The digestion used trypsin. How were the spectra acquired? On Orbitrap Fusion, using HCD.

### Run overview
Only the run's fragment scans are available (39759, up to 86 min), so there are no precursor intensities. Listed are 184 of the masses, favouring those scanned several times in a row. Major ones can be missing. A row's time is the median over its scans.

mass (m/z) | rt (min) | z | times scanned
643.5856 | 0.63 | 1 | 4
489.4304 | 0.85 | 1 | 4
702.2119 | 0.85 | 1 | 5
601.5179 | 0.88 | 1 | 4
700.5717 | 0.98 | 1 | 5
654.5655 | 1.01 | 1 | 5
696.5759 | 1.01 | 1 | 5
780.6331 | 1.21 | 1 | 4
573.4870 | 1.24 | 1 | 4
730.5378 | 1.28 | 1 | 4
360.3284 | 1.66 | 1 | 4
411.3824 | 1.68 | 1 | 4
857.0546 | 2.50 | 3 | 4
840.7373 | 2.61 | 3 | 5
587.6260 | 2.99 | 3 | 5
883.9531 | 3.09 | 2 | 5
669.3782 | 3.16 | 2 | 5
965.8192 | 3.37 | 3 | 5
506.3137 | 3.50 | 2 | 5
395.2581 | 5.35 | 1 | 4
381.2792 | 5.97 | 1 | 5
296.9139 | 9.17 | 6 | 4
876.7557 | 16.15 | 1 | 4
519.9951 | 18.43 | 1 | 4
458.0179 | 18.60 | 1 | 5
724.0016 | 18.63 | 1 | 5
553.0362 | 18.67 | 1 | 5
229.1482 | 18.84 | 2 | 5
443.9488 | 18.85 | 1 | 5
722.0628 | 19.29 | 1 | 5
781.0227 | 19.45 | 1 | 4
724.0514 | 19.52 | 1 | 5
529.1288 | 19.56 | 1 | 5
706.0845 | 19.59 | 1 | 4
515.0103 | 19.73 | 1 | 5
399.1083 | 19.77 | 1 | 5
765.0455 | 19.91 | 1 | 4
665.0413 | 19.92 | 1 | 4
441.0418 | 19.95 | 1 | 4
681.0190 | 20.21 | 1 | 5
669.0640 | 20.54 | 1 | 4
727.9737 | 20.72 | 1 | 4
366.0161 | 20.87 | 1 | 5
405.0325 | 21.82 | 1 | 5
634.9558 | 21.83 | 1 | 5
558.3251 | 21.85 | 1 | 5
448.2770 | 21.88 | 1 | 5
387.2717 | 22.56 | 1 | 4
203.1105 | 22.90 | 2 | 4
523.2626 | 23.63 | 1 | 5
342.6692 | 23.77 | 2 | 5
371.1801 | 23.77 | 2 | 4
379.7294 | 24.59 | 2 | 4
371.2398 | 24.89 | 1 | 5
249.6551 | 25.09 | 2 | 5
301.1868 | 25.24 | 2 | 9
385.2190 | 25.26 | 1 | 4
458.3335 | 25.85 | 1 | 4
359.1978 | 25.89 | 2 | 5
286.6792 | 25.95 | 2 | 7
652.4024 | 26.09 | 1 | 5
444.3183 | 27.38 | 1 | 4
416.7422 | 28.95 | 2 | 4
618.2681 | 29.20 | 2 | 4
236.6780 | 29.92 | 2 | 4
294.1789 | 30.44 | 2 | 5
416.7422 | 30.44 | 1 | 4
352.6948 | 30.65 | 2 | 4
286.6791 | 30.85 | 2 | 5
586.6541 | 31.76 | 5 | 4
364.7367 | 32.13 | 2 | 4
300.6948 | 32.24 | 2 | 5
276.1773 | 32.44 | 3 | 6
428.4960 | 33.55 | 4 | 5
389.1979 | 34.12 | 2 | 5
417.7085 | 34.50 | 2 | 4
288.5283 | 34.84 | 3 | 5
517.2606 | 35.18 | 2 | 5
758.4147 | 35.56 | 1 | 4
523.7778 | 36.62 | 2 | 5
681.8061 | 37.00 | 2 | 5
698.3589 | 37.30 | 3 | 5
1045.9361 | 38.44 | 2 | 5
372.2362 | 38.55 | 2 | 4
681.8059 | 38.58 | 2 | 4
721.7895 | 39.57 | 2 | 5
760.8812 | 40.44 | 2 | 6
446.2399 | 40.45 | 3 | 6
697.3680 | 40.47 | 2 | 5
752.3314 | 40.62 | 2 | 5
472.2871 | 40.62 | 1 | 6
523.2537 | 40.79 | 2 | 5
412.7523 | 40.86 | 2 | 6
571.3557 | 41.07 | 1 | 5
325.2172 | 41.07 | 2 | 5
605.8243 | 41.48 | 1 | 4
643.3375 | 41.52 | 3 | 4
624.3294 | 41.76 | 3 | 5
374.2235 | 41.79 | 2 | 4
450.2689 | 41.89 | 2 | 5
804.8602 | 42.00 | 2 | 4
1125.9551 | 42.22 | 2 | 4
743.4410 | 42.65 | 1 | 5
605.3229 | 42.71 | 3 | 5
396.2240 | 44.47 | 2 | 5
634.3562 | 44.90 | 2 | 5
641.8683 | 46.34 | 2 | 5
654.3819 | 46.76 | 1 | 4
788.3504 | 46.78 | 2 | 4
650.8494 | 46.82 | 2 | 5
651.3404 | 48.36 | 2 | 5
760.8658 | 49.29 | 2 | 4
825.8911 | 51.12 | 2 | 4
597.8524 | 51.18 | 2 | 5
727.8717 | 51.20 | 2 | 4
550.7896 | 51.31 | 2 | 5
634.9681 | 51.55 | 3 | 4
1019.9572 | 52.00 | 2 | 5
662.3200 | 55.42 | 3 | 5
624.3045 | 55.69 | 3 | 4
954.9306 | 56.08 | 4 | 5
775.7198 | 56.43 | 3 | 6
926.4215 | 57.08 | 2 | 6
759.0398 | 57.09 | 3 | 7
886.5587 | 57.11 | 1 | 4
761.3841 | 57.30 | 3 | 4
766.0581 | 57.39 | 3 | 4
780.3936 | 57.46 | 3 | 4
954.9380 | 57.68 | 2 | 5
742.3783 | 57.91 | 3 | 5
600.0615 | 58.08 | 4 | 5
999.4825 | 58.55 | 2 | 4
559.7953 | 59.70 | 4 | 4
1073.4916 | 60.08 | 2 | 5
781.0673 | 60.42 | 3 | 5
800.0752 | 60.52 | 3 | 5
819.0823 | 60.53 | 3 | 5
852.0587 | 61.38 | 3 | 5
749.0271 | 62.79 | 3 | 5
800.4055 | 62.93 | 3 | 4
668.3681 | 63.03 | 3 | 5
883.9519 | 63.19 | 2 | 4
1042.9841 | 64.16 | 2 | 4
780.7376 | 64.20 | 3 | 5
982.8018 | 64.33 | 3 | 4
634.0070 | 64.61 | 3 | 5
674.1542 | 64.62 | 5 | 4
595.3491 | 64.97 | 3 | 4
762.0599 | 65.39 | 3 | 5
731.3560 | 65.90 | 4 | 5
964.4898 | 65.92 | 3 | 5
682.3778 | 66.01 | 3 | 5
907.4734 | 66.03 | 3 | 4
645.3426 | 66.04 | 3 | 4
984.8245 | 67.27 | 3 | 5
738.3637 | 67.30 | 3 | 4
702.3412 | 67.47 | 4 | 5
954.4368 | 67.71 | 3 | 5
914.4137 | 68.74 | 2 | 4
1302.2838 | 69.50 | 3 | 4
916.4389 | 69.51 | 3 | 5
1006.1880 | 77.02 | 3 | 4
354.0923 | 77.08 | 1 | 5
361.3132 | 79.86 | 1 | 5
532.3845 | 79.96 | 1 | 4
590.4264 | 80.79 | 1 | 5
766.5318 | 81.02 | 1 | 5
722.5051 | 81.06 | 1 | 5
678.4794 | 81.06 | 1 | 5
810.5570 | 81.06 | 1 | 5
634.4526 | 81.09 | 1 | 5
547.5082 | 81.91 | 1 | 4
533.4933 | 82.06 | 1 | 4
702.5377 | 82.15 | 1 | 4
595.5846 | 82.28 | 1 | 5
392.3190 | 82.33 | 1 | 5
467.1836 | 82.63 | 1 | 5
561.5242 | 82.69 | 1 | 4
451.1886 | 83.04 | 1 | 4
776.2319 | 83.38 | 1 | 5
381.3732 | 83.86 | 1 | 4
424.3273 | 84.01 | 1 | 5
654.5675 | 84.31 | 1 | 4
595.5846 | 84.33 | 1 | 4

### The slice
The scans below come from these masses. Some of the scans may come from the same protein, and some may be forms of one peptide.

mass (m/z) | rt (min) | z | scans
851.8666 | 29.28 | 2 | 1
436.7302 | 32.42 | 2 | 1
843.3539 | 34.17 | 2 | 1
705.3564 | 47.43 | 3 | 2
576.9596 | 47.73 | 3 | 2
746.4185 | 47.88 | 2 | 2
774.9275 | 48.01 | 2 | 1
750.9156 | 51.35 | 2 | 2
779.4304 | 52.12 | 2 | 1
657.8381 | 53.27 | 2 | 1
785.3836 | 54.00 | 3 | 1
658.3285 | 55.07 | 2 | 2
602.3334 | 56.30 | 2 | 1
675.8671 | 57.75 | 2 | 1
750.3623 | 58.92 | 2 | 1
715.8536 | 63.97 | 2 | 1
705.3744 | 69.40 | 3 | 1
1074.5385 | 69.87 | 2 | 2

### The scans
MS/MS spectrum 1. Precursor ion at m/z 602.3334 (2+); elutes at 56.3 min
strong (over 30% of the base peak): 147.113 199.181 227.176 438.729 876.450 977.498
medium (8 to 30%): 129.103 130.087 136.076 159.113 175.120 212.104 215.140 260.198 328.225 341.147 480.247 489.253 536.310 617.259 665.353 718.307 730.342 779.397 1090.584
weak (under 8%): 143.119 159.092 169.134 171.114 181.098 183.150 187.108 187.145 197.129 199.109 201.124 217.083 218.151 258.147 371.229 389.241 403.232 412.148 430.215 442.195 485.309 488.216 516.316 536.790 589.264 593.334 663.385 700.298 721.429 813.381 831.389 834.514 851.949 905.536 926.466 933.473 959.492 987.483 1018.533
Peak annotations: 129.103 y1-H2O | 130.087 y1-NH3 | 147.113 y1 | 171.114 int(TP-CO) | 181.098 int(TP-H2O) | 187.145 int(LT-CO) | 197.129 int(LT-H2O) | 199.109 int(TP) | 199.181 a2 | 212.104 int(PN) | 215.140 int(LT) | 227.176 b2 | 260.198 y2 | 328.225 b3 | 341.147 int(PNE) | 371.229 y3-H2O | 389.241 y3 | 430.215 y7-NH3 2+ | 438.729 y7 2+ | 442.195 int(TPNE) | 480.247 y8-H2O 2+ | 488.216 int(PNEF) | 489.253 y8 2+ | 536.310 y4 | 536.790 y9-H2O 2+ | 593.334 precursor-H2O 2+ | 617.259 int(PNEFE) | 665.353 y5 | 730.342 int(PNEFEI) | 779.397 y6 | 876.450 y7 | 926.466 b8-H2O | 959.492 y8-H2O | 977.498 y8 | 1090.584 y9
Possible sequences:
1. LLTPNEFEIK (prob. 0.99)

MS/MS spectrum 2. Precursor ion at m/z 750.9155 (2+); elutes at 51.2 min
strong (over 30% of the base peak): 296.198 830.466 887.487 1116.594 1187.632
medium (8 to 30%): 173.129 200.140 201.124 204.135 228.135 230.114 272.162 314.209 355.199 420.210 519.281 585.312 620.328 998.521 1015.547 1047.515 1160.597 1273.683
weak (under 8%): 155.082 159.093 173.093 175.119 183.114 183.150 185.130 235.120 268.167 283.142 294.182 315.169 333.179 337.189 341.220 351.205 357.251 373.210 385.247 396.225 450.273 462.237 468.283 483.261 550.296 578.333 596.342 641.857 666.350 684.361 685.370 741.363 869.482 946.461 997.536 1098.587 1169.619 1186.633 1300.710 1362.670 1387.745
Peak annotations: 155.082 int(GP) | 173.093 int(AT) | 173.129 a2 | 183.114 b2-H2O | 185.130 int(IA) | 201.124 b2 | 204.135 y2 | 230.114 int(TQ) | 268.167 int(GPL) | 272.162 int(SIA) | 283.142 int(QGP) | 296.198 b3-H2O | 314.209 b3 | 315.169 y3-H2O | 333.179 y3 | 357.251 a4 | 373.210 int(SIAT) | 385.247 b4 | 396.225 int(QGPL) | 420.210 y4 | 468.283 b5-H2O | 519.281 y5 | 585.312 y12-H2O 2+ | 596.342 b6-H2O | 620.328 y6 | 641.857 y13-H2O 2+ | 685.370 y14-H2O 2+ | 830.466 y8 | 869.482 y9-H2O | 887.487 y9 | 997.536 y10-H2O | 998.521 y10-NH3 | 1015.547 y10 | 1098.587 y11-H2O | 1116.594 y11 | 1169.619 y12-H2O | 1187.632 y12 | 1300.710 y13 | 1387.745 y14
Possible sequences:
1. LSIATQGPLTVSEGK (prob. 0.99)

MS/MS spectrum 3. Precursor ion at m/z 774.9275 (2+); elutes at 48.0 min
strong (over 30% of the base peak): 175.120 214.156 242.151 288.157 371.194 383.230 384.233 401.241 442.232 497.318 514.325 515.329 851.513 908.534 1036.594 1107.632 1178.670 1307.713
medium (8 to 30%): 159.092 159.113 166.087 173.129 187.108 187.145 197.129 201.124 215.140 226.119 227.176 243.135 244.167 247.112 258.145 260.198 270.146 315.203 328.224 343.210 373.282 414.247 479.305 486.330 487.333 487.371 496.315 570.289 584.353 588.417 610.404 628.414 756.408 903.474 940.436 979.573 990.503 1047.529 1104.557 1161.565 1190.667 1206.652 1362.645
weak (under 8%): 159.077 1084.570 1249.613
Peak annotations: 175.120 y1 | 214.156 a2 | 215.140 int(LE-CO) | 226.119 int(AGP) | 242.151 b2 | 243.135 int(LE) | 343.210 y3 | 371.194 b3 | 414.247 y4 | 442.232 b4 | 570.289 b6 | 584.353 y6 | 851.513 y9 | 908.534 y10 | 979.573 y11 | 1036.594 y12 | 1107.632 y13 | 1178.670 y14 | 1206.652 b14 | 1307.713 y15
Possible sequences:
1. (cam)-ALEAAGAGPGLAVAPAR (prob. 0.70)
2. something else (prob. 0.30)

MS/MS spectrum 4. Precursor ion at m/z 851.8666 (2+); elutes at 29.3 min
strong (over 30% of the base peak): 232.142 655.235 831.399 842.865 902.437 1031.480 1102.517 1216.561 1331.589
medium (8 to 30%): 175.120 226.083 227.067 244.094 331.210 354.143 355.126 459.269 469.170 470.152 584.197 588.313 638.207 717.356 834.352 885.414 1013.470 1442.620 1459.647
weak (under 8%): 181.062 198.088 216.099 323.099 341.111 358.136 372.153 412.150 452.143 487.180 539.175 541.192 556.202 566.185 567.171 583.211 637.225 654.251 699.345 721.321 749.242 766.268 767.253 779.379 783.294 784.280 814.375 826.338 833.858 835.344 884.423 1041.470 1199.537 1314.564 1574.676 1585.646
Peak annotations: 175.120 y1 | 216.099 a2 | 226.083 b2-H2O | 227.067 b2-NH3 | 232.142 y2 | 244.094 b2 | 331.210 y3 | 354.143 b3-H2O | 355.126 b3-NH3 | 358.136 int(QDN) | 372.153 b3 | 459.269 y4 | 469.170 b4-H2O | 470.152 b4-NH3 | 487.180 b4 | 583.211 b5-H2O | 584.197 b5-NH3 | 588.313 y5 | 654.251 b6-H2O | 655.235 b6-NH3 | 699.345 y6-H2O | 717.356 y6 | 721.321 y13-H2O 2+ | 783.294 b7-H2O | 784.280 b7-NH3 | 814.375 y7-NH3 | 831.399 y7 | 842.865 precursor-H2O 2+ | 884.423 y8-H2O | 885.414 y8-NH3 | 902.437 y8 | 1013.470 y9-H2O | 1031.480 y9 | 1102.517 y10 | 1199.537 y11-NH3 | 1216.561 y11 | 1314.564 y12-NH3 | 1331.589 y12 | 1442.620 y13-NH3 | 1459.647 y13 | 1574.676 y14
Possible sequences:
1. QDQDNAEANEEQVGR (prob. 0.99)

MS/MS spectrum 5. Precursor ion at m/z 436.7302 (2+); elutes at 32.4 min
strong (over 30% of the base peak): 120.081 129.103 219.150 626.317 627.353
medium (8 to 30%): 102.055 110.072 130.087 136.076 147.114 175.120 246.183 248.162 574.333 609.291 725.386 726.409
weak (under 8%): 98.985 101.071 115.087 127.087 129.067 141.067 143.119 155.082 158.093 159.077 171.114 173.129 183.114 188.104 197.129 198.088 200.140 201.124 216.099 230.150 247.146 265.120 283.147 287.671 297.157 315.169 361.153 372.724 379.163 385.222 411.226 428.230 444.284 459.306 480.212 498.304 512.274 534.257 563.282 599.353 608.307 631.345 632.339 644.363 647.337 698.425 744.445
Peak annotations: 120.081 imm. F | 129.103 y1-H2O | 130.087 y1-NH3 | 136.076 imm. Y | 147.114 y1 | 188.104 int(NT-CO) | 198.088 int(NT-H2O) | 216.099 int(NT) | 219.150 a2 | 230.150 y2-H2O | 247.146 b2 | 248.162 y2 | 265.120 int(TY) | 297.157 int(VNT-H2O) | 315.169 int(VNT) | 361.153 int(NTY-H2O) | 379.163 int(NTY) | 411.226 y3 | 480.212 int(NTYT) | 512.274 y4 | 608.307 y5-H2O | 609.291 y5-NH3 | 626.317 y5 | 725.386 y6
Possible sequences:
1. FVNTYTK (prob. 0.99)

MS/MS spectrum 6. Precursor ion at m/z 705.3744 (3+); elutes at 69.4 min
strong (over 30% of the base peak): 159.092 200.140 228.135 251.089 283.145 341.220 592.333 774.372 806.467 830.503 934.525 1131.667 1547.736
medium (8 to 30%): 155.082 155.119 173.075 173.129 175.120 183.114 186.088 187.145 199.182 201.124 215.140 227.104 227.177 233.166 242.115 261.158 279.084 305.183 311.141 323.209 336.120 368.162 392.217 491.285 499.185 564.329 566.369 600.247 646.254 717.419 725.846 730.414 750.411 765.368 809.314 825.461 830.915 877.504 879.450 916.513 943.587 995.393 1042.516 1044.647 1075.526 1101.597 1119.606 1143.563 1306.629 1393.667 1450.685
Peak annotations: 159.092 imm. W | 200.140 a2 | 228.135 b2 | 242.115 int(PGS) | 323.209 b3-H2O | 341.220 b3 | 564.329 y4 | 725.846 y11 2+ | 750.411 y5 | 765.368 y12-H2O 2+ | 774.372 y12 2+ | 830.915 y13 2+ | 879.450 y6 | 1042.516 y7 | 1143.563 y8 | 1306.629 y9 | 1393.667 y10 | 1450.685 y11 | 1547.736 y12
Possible sequences:
1. NLLLLPGSYTYEWNFRK (prob. 0.99)

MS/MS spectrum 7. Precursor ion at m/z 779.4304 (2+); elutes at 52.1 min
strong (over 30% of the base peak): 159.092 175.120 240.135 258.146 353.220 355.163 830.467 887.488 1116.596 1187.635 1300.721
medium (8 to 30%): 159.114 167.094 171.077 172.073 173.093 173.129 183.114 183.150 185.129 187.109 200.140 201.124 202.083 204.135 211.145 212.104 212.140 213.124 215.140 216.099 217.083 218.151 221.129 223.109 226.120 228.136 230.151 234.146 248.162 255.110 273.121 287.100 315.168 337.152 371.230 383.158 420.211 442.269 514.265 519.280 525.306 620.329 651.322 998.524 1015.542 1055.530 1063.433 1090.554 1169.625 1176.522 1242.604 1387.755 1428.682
Relative to scan 2, the neutral mass is about 57.03 Da heavier. The peaks in common include that scan's y6, y8, y9, y10, y11, y12, y13 and y14. Shifted by that mass: that scan's b2 to 258.146, b3 to 371.230, b4 to 442.269.
Peak annotations: 173.093 int(AT) | 173.129 int(SI-CO) | 183.114 int(SI-H2O) | 183.150 int(PL-CO) | 185.129 int(IA) | 187.109 y2-NH3 | 201.124 int(SI) | 204.135 y2 | 211.145 int(PL) | 215.140 int(LT) | 217.083 int(SE) | 230.151 a2 | 240.135 b2-H2O | 258.146 b2 | 315.168 y3-H2O | 353.220 b3-H2O | 371.230 b3 | 420.211 y4 | 442.269 b4 | 519.280 y5 | 525.306 b5-H2O | 620.329 y6 | 830.467 y8 | 887.488 y9 | 998.524 y10-NH3 | 1015.542 y10 | 1116.596 y11 | 1169.625 y12-H2O | 1187.635 y12 | 1300.721 y13 | 1387.755 y14
Possible sequences:
1. (cam)-LSIATQGPLTVSEGK (prob. 0.85)
2. something else (prob. 0.15)

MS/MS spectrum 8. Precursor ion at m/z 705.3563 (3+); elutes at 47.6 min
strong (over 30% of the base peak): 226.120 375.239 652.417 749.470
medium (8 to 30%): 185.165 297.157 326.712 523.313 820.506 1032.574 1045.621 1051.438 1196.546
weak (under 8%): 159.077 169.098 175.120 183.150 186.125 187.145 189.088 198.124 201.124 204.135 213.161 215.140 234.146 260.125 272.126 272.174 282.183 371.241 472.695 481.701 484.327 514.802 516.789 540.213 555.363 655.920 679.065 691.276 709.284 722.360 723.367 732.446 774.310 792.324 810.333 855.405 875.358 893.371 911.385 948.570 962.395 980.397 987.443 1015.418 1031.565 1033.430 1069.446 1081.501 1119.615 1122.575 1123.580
Peak annotations: 159.077 b2 | 169.098 int(AP) | 175.120 y1 | 186.125 y3 2+ | 189.088 int(TS) | 198.124 int(PQ-CO) | 226.120 int(PQ) | 260.125 b3 | 282.183 int(PAL) | 297.157 int(APQ) | 326.712 y6 2+ | 371.241 y3 | 375.239 y7 2+ | 484.327 y4 | 514.802 y10-NH3 2+ | 523.313 y10 2+ | 555.363 y5 | 652.417 y6 | 691.276 b8-H2O | 709.284 b8 | 732.446 y7-NH3 | 749.470 y7 | 792.324 b9-H2O | 810.333 b9 | 820.506 y8 | 893.371 b10-H2O | 911.385 b10 | 948.570 y9 | 980.397 b11-H2O | 1045.621 y10 | 1051.438 b12-H2O | 1069.446 b12
Possible sequences:
1. SATGSSM(ox)ATTSAPQAPPALPVR (prob. 0.99)

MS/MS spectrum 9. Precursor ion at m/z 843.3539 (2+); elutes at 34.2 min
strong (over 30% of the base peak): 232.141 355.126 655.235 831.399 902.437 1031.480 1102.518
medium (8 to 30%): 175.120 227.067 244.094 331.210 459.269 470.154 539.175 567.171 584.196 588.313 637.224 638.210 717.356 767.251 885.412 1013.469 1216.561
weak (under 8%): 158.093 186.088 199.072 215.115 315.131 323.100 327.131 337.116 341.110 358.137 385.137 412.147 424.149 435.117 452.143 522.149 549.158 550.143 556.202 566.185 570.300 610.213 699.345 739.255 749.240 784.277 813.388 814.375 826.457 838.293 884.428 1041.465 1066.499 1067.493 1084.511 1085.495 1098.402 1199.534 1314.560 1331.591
Relative to scan 4, the neutral mass is about 17.03 Da lighter. Shared peaks include that scan's y5, y6, y7, y8, y9, y10, y11 and y12. Moved by the same mass: scan 4's b2 to 227.067, b3 to 355.126, b4 to 470.154.
Peak annotations: 158.093 y1-NH3 | 175.120 y1 | 186.088 int(NA) | 199.072 a2 | 215.115 y2-NH3 | 227.067 b2 | 232.141 y2 | 244.094 int(DQ) | 315.131 int(NAE) | 327.131 a3 | 331.210 y3 | 337.116 b3-H2O | 355.126 b3 | 358.137 int(QDN) | 452.143 b4-H2O | 459.269 y4 | 470.154 b4 | 556.202 a5 | 566.185 b5-H2O | 567.171 b5-NH3 | 570.300 y5-H2O | 584.196 b5 | 588.313 y5 | 637.224 b6-H2O | 638.210 b6-NH3 | 655.235 b6 | 699.345 y6-H2O | 717.356 y6 | 767.251 b7-NH3 | 784.277 b7 | 813.388 y7-H2O | 814.375 y7-NH3 | 831.399 y7 | 838.293 b8-NH3 | 884.428 y8-H2O | 885.412 y8-NH3 | 902.437 y8 | 1013.469 y9-H2O | 1031.480 y9 | 1084.511 y10-H2O | 1085.495 y10-NH3 | 1098.402 b10 | 1102.518 y10 | 1199.534 y11-NH3 | 1216.561 y11 | 1314.560 y12-NH3 | 1331.591 y12
Possible sequences:
1. (pyro)-QDQDNAEANEEQVGR (prob. 0.99)

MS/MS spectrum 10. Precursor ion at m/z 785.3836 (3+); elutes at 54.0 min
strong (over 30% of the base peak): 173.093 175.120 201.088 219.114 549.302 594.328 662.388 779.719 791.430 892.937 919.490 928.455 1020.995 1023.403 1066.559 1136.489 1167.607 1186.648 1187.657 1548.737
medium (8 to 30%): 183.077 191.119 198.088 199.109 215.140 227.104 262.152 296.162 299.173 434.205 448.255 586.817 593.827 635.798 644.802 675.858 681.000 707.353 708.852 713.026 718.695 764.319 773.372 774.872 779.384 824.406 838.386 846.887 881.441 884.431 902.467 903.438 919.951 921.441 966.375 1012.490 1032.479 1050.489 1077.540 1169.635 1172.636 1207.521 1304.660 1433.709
Peak annotations: 173.093 a2 | 175.120 y1 | 183.077 b2-H2O | 201.088 b2 | 215.140 int(IT) | 262.152 y2 | 296.162 b3-H2O | 299.173 int(IGQ) | 448.255 y4 | 549.302 y5 | 635.798 b12-H2O 2+ | 644.802 b12 2+ | 662.388 y6 | 681.000 y18 3+ | 707.353 b7 | 718.695 y19 3+ | 774.872 y13 2+ | 779.384 precursor-H2O 3+ | 779.719 precursor-NH3 3+ | 791.430 y7 | 824.406 y14 2+ | 846.887 b15 2+ | 884.431 y15-NH3 2+ | 892.937 y15 2+ | 902.467 y8-NH3 | 903.438 b16 2+ | 919.490 y8 | 921.441 b9 | 928.455 y16 2+ | 1012.490 y18-NH3 2+ | 1020.995 y18 2+ | 1032.479 b10-H2O | 1050.489 b10 | 1066.559 y9 | 1077.540 y19 2+ | 1167.607 y10 | 1304.660 y11 | 1433.709 y12 | 1548.737 y13
Possible sequences:
1. EAIGQAHVDEHTFQEITSVSR (prob. 0.99)

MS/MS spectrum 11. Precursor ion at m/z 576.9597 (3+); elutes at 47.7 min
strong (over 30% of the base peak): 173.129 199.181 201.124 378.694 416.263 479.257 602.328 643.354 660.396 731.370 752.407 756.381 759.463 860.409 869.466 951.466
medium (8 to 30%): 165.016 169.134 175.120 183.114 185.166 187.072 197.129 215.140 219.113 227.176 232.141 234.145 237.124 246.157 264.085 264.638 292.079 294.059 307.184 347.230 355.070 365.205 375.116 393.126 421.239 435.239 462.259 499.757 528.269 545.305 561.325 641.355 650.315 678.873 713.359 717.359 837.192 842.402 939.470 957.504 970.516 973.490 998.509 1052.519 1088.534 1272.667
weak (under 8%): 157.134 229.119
Peak annotations: 175.120 y1 | 187.072 int(EG) | 201.124 int(LD-CO) | 229.119 int(LD) | 246.157 y2 | 264.638 b4 2+ | 365.205 b3 | 378.694 b6 2+ | 416.263 y4 | 435.239 b7 2+ | 499.757 b8 2+ | 528.269 b4 | 545.305 y5 | 602.328 y6 | 641.355 b5 | 713.359 y7-H2O | 731.370 y7 | 756.381 b6 | 842.402 y8-H2O | 860.409 y8 | 869.466 b7 | 970.516 a8 | 973.490 y9 | 998.509 b8 | 1088.534 y10
Possible sequences:
1. ARHYLDLEEGEGLAR (prob. 0.99)

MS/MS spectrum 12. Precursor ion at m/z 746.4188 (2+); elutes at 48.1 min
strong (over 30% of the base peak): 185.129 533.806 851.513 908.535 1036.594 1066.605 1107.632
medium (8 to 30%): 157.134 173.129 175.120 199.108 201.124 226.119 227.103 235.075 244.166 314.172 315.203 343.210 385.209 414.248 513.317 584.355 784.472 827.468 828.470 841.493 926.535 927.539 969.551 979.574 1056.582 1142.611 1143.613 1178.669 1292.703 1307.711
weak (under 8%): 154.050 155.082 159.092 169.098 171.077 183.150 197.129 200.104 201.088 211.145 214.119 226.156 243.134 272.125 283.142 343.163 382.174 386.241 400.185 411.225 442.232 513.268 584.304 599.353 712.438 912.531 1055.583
Peak annotations: 155.082 int(GP) | 157.134 a2 | 169.098 int(AP) | 175.120 y1 | 185.129 b2 | 200.104 int(AAG) | 201.088 int(EA) | 226.119 int(AGP) | 243.134 int(LE) | 272.125 int(EAA) | 283.142 int(GAGP) | 314.172 b3 | 343.210 y3 | 385.209 b4 | 414.248 y4 | 513.268 b6 | 513.317 y5 | 584.304 b7 | 584.355 y6 | 851.513 y9 | 908.535 y10 | 979.574 y11 | 1036.594 y12 | 1107.632 y13 | 1178.669 y14 | 1307.711 y15
Possible sequences:
1. ALEAAGAGPGLAVAPAR (prob. 0.99)

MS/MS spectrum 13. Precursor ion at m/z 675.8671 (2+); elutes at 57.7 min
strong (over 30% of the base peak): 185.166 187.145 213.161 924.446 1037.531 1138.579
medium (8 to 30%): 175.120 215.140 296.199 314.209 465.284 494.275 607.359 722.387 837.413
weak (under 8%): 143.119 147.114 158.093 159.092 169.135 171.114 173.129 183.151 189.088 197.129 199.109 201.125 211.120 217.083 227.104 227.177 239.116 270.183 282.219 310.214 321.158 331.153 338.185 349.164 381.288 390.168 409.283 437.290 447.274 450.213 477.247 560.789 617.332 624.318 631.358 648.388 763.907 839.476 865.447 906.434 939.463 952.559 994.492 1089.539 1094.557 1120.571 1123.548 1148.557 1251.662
Peak annotations: 143.119 int(LG-CO) | 158.093 y1-NH3 | 171.114 int(LG) | 173.129 int(LS-CO) | 175.120 y1 | 185.166 a2 | 187.145 int(LT-CO) | 197.129 int(LT-H2O) | 201.125 int(LS) | 213.161 b2 | 215.140 int(LT) | 270.183 int(LGV) | 296.199 b3-H2O | 314.209 b3 | 321.158 y2-NH3 | 338.185 y2 | 409.283 b4-H2O | 477.247 y4-NH3 | 494.275 y4 | 560.789 y10-H2O 2+ | 607.359 y5 | 617.332 y11-H2O 2+ | 722.387 y6 | 837.413 y7 | 906.434 y8-H2O | 924.446 y8 | 1037.531 y9 | 1120.571 y10-H2O | 1138.579 y10 | 1251.662 y11
Possible sequences:
1. VLTLSDDLGVYR (prob. 0.99)

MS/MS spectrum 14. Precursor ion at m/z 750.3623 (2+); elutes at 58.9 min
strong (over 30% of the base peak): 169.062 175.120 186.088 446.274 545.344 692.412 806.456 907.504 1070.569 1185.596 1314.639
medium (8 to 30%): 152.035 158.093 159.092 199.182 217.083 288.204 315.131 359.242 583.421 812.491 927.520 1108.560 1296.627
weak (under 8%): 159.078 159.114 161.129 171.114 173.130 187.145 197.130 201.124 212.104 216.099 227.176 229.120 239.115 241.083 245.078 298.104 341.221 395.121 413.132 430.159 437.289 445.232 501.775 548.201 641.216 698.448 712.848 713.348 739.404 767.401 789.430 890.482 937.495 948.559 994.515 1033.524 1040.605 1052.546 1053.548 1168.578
Peak annotations: 158.093 a2 | 159.078 int(SA) | 169.062 b2-NH3 | 175.120 y1 | 186.088 b2 | 216.099 int(TN) | 217.083 int(ED-CO) | 245.078 int(ED) | 288.204 y2 | 298.104 b3-NH3 | 315.131 b3 | 359.242 y3 | 413.132 b4-NH3 | 430.159 b4 | 446.274 y4 | 545.344 y5 | 692.412 y6 | 712.848 y12-H2O 2+ | 713.348 y12-H2O 2+ isotope | 789.430 y7-NH3 | 806.456 y7 | 890.482 y8-NH3 | 907.504 y8 | 1053.548 y9-NH3 | 1070.569 y9 | 1168.578 y10-NH3 | 1185.596 y10 | 1296.627 y11-H2O | 1314.639 y11
Possible sequences:
1. GQEDYTNFVSALR (prob. 0.99)

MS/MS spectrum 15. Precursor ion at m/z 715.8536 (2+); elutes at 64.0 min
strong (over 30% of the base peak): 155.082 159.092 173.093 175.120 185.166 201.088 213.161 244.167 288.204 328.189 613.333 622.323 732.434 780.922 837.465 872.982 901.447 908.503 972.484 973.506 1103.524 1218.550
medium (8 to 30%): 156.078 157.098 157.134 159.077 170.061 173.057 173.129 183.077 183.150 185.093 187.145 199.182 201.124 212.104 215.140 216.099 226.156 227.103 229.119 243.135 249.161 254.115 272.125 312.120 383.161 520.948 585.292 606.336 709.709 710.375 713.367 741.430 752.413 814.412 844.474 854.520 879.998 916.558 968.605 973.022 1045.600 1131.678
Peak annotations: 175.120 y1 | 185.166 a2 | 213.161 b2 | 288.204 y2 | 328.189 b3 | 713.367 y5 | 814.412 y6 | 901.447 y7 | 972.484 y8 | 1103.524 y9 | 1218.550 y10
Possible sequences:
1. VLDMASTYFDIR (prob. 0.99)

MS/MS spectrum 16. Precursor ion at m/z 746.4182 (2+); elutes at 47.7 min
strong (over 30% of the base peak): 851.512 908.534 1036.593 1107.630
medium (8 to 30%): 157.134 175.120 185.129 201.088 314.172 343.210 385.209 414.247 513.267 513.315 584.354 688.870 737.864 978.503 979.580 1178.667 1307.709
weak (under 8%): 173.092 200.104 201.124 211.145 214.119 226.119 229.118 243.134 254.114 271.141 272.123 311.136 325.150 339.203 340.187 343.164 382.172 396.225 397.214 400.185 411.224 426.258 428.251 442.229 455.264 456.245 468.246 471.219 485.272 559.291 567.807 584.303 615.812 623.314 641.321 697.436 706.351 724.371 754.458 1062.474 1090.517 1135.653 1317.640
Same precursor as scan 12 and at about the same time. Shared peaks include scan 12's y6, y9, y10, y11, y12, y13, y14 and y15.
Peak annotations: 157.134 a2 | 173.092 int(EA-CO) | 175.120 y1 | 185.129 b2 | 200.104 int(AAG) | 201.088 int(EA) | 226.119 int(AGP) | 243.134 int(LE) | 254.114 int(EAA-H2O) | 271.141 int(AAGA) | 272.123 int(EAA) | 314.172 b3 | 339.203 int(PGLA) | 343.210 y3 | 385.209 b4 | 414.247 y4 | 426.258 y9 2+ | 428.251 a5 | 456.245 b5 | 485.272 a6 | 513.267 b6 | 513.315 y5 | 584.303 b7 | 584.354 y6 | 623.314 b8-H2O | 641.321 b8 | 697.436 y7 | 754.458 y8 | 851.512 y9 | 908.534 y10 | 979.580 y11 | 1036.593 y12 | 1107.630 y13 | 1178.667 y14 | 1307.709 y15
Possible sequences:
1. ALEAAGAGPGLAVAPAR (prob. 0.99)

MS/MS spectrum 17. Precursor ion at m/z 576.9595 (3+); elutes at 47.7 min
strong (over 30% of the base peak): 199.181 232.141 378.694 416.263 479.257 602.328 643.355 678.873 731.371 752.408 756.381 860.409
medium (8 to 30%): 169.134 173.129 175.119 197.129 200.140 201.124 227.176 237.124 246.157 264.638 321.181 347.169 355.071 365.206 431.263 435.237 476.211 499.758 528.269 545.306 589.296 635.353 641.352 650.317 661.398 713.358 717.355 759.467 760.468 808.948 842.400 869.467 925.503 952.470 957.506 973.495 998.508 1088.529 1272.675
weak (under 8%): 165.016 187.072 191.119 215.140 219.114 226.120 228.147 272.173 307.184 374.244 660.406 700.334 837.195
The same precursor as scan 11 and at about the same time. Recurring here: scan 11's y2, y4, y5, y6, y7, y8, y9 and y10.
Peak annotations: 175.119 y1 | 187.072 int(EG) | 228.147 b2 | 246.157 y2 | 264.638 b4 2+ | 321.181 b5 2+ | 365.206 b3 | 378.694 b6 2+ | 416.263 y4 | 435.237 b7 2+ | 499.758 b8 2+ | 528.269 b4 | 545.306 y5 | 602.328 y6 | 641.352 b5 | 713.358 y7-H2O | 731.371 y7 | 756.381 b6 | 842.400 y8-H2O | 860.409 y8 | 869.467 b7 | 973.495 y9 | 998.508 b8 | 1088.529 y10
Possible sequences:
1. ARHYLDLEEGEGLAR (prob. 0.99)

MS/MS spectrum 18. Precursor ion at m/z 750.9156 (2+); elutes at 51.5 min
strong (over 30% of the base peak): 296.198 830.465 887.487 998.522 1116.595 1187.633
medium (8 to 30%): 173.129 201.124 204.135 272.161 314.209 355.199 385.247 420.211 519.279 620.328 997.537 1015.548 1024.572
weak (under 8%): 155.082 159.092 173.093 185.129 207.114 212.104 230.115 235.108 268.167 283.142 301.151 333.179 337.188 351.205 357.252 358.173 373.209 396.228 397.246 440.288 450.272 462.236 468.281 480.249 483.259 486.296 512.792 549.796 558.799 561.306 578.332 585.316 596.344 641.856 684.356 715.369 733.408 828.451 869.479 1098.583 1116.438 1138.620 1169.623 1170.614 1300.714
The same precursor as scan 2 and at about the same time. Shared peaks include scan 2's y5, y6, y8, y9, y10, y11, y12 and y13.
Peak annotations: 155.082 int(GP) | 173.093 int(AT) | 173.129 a2 | 185.129 int(IA) | 201.124 b2 | 204.135 y2 | 212.104 int(TQ-H2O) | 230.115 int(TQ) | 268.167 int(GPL) | 272.161 int(SIA) | 283.142 int(QGP) | 296.198 b3-H2O | 301.151 int(ATQ) | 314.209 b3 | 333.179 y3 | 357.252 a4 | 358.173 int(ATQG) | 373.209 int(SIAT) | 385.247 b4 | 396.228 int(QGPL) | 420.211 y4 | 468.281 b5-H2O | 486.296 b5 | 519.279 y5 | 549.796 y11-H2O 2+ | 558.799 y11 2+ | 585.316 y12-H2O 2+ | 596.344 b6-H2O | 620.328 y6 | 641.856 y13-H2O 2+ | 733.408 y7 | 830.465 y8 | 869.479 y9-H2O | 887.487 y9 | 997.537 y10-H2O | 998.522 y10-NH3 | 1015.548 y10 | 1098.583 y11-H2O | 1116.595 y11 | 1169.623 y12-H2O | 1170.614 y12-NH3 | 1187.633 y12 | 1300.714 y13
Possible sequences:
1. LSIATQGPLTVSEGK (prob. 0.99)

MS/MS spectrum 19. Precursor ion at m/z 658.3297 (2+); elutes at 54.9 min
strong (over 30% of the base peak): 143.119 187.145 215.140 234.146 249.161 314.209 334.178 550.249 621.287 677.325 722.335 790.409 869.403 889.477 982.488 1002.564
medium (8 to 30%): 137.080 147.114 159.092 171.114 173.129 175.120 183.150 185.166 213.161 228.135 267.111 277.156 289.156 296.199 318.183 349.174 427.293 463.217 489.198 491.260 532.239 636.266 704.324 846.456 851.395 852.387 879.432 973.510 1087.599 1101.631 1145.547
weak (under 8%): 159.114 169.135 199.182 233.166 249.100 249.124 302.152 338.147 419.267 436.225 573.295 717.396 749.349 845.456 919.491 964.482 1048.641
Peak annotations: 143.119 a2 | 147.114 y1 | 171.114 b2 | 234.146 y2 | 249.124 int(FT) | 249.161 int(LY-CO) | 277.156 int(LY) | 334.178 b3 | 349.174 y3 | 463.217 y4 | 532.239 y5-H2O | 550.249 y5 | 621.287 y6 | 704.324 y7-H2O | 722.335 y7 | 851.395 y8-H2O | 869.403 y8 | 964.482 y9-H2O | 982.488 y9 | 1145.547 y10
Possible sequences:
1. GLYLFTASNN(deam)SK (prob. 0.98)

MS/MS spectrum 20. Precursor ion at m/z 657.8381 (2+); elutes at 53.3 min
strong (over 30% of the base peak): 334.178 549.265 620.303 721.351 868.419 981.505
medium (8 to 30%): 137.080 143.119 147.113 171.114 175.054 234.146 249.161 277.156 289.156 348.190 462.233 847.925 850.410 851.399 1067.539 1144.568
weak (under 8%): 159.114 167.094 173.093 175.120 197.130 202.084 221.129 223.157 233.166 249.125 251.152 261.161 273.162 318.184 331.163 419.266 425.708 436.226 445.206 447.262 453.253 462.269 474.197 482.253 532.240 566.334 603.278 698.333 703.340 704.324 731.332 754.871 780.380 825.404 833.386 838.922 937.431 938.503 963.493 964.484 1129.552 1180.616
Against scan 19, this peptide measures about 0.98 Da lighter. Recurring here: scan 19's b2, b3, y1 and y2. Shifted by that mass: that scan's y3 to 348.190, y4 to 462.233, y5 to 549.265, y6 to 620.303, y7 to 721.351.
Peak annotations: 143.119 a2 | 147.113 y1 | 171.114 b2 | 173.093 int(TA) | 202.084 int(SN) | 221.129 int(FT-CO) | 233.166 int(LF-CO) | 234.146 y2 | 249.125 int(FT) | 249.161 int(LY-CO) | 261.161 int(LF) | 277.156 int(LY) | 331.163 y3-NH3 | 334.178 b3 | 348.190 y3 | 419.266 a4 | 425.708 y8-H2O 2+ | 445.206 y4-NH3 | 447.262 b4 | 462.233 y4 | 482.253 y9-H2O 2+ | 532.240 y5-NH3 | 549.265 y5 | 603.278 y6-NH3 | 620.303 y6 | 703.340 y7-H2O | 704.324 y7-NH3 | 721.351 y7 | 850.410 y8-H2O | 851.399 y8-NH3 | 868.419 y8 | 963.493 y9-H2O | 964.484 y9-NH3 | 981.505 y9 | 1144.568 y10
Possible sequences:
1. GLYLFTASNNSK (prob. 0.99)

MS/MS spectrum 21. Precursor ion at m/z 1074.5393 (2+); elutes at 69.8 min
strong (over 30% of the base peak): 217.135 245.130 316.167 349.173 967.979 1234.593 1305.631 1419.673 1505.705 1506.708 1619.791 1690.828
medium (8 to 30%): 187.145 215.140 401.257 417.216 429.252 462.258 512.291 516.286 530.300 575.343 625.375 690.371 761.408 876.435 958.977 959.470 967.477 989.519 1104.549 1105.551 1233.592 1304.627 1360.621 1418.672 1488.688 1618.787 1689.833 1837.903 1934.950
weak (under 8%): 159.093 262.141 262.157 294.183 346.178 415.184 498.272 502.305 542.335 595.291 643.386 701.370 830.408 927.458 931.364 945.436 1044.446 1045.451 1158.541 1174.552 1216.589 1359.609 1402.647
Peak annotations: 187.145 a2 | 215.140 b2 | 262.141 y2 | 294.183 b3-H2O | 316.167 int(PFA) | 346.178 int(TPF) | 349.173 y3 | 415.184 int(DLDA) | 417.216 int(TPFA) | 429.252 int(PFAL) | 462.258 y4 | 502.305 a5 | 512.291 b5-H2O | 516.286 int(PFALS) | 530.300 b5 | 575.343 y5 | 625.375 b6-H2O | 643.386 b6 | 690.371 y6 | 761.408 y7 | 876.435 y8 | 967.477 y18 2+ | 989.519 y9 | 1104.549 y10 | 1105.551 y10 isotope | 1233.592 y11 | 1304.627 y12 | 1418.672 y13 | 1488.688 y14-NH3 | 1505.705 y14 | 1618.787 y15 | 1689.833 y16
Possible sequences:
1. LTPFALSNAEDLDADLISDK (prob. 0.99)

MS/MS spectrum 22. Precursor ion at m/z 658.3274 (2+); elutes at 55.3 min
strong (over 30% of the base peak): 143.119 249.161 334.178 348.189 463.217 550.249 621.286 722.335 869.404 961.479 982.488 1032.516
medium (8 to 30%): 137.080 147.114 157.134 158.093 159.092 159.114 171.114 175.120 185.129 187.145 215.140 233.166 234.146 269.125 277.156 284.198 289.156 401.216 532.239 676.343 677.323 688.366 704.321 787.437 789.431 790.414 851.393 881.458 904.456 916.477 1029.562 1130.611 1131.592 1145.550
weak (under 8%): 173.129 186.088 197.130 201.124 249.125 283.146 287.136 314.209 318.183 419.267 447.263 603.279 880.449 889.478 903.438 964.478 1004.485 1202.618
The same precursor as scan 19 and at about the same time. A modification may sit on another residue here, which would move the fragments between the two sites. Shared peaks include scan 19's y2, y4, y5, y6, y7, y8, y9 and y10.
Peak annotations: 143.119 a2 | 147.114 y1 | 171.114 b2 | 234.146 y2 | 249.125 int(FT) | 249.161 int(LY-CO) | 277.156 int(LY) | 334.178 b3 | 348.189 y3 | 419.267 a4 | 447.263 b4 | 463.217 y4 | 532.239 y5-H2O | 550.249 y5 | 603.279 y6-H2O | 621.286 y6 | 704.321 y7-H2O | 722.335 y7 | 851.393 y8-H2O | 869.404 y8 | 964.478 y9-H2O | 982.488 y9 | 1145.550 y10
Possible sequences:
1. GLYLFTASN(deam)NSK (prob. 0.95)

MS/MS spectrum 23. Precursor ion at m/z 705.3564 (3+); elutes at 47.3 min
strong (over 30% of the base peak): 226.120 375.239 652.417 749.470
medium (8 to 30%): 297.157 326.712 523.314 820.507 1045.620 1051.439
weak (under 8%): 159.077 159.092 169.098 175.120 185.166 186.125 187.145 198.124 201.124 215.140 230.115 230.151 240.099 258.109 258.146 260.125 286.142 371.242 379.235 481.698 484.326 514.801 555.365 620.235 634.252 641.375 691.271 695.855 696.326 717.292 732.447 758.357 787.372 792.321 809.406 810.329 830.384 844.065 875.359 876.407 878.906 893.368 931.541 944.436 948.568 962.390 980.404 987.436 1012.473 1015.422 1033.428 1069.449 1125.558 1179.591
The same precursor as scan 8 and at about the same time. Shared peaks include scan 8's y6, y6 2+, y7, y7 2+, y8, y9, y10 and y10 2+.
Peak annotations: 159.077 b2 | 169.098 int(AP) | 175.120 y1 | 186.125 y3 2+ | 198.124 int(PQ-CO) | 226.120 int(PQ) | 230.115 int(ATG) | 260.125 b3 | 297.157 int(APQ) | 326.712 y6 2+ | 371.242 y3 | 375.239 y7 2+ | 379.235 int(PPAL) | 484.326 y4 | 514.801 y10-NH3 2+ | 523.314 y10 2+ | 555.365 y5 | 620.235 b7-H2O | 652.417 y6 | 691.271 b8-H2O | 732.447 y7-NH3 | 749.470 y7 | 792.321 b9-H2O | 810.329 b9 | 820.507 y8 | 893.368 b10-H2O | 931.541 y9-NH3 | 948.568 y9 | 980.404 b11-H2O | 1045.620 y10 | 1051.439 b12-H2O | 1069.449 b12
Possible sequences:
1. SATGSSM(ox)ATTSAPQAPPALPVR (prob. 0.99)

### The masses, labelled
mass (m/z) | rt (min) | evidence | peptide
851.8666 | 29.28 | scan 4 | QDQDNAEANEEQVGR
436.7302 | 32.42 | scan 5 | FVNTYTK
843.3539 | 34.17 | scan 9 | (pyro)-QDQDNAEANEEQVGR
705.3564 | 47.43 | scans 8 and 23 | SATGSSM(ox)ATTSAPQAPPALPVR
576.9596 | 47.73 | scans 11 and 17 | ARHYLDLEEGEGLAR
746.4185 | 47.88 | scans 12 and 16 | ALEAAGAGPGLAVAPAR
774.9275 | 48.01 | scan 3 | (cam)-ALEAAGAGPGLAVAPAR (uncertain)
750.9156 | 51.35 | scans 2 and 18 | LSIATQGPLTVSEGK
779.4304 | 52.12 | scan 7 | (cam)-LSIATQGPLTVSEGK
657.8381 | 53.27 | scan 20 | GLYLFTASNNSK
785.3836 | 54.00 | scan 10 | EAIGQAHVDEHTFQEITSVSR
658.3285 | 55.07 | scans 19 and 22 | GLYLFTASNN(deam)SK
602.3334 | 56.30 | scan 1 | LLTPNEFEIK
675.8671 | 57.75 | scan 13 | VLTLSDDLGVYR
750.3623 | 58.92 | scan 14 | GQEDYTNFVSALR
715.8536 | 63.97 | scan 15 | VLDMASTYFDIR
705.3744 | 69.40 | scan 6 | NLLLLPGSYTYEWNFRK
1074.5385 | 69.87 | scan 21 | LTPFALSNAEDLDADLISDK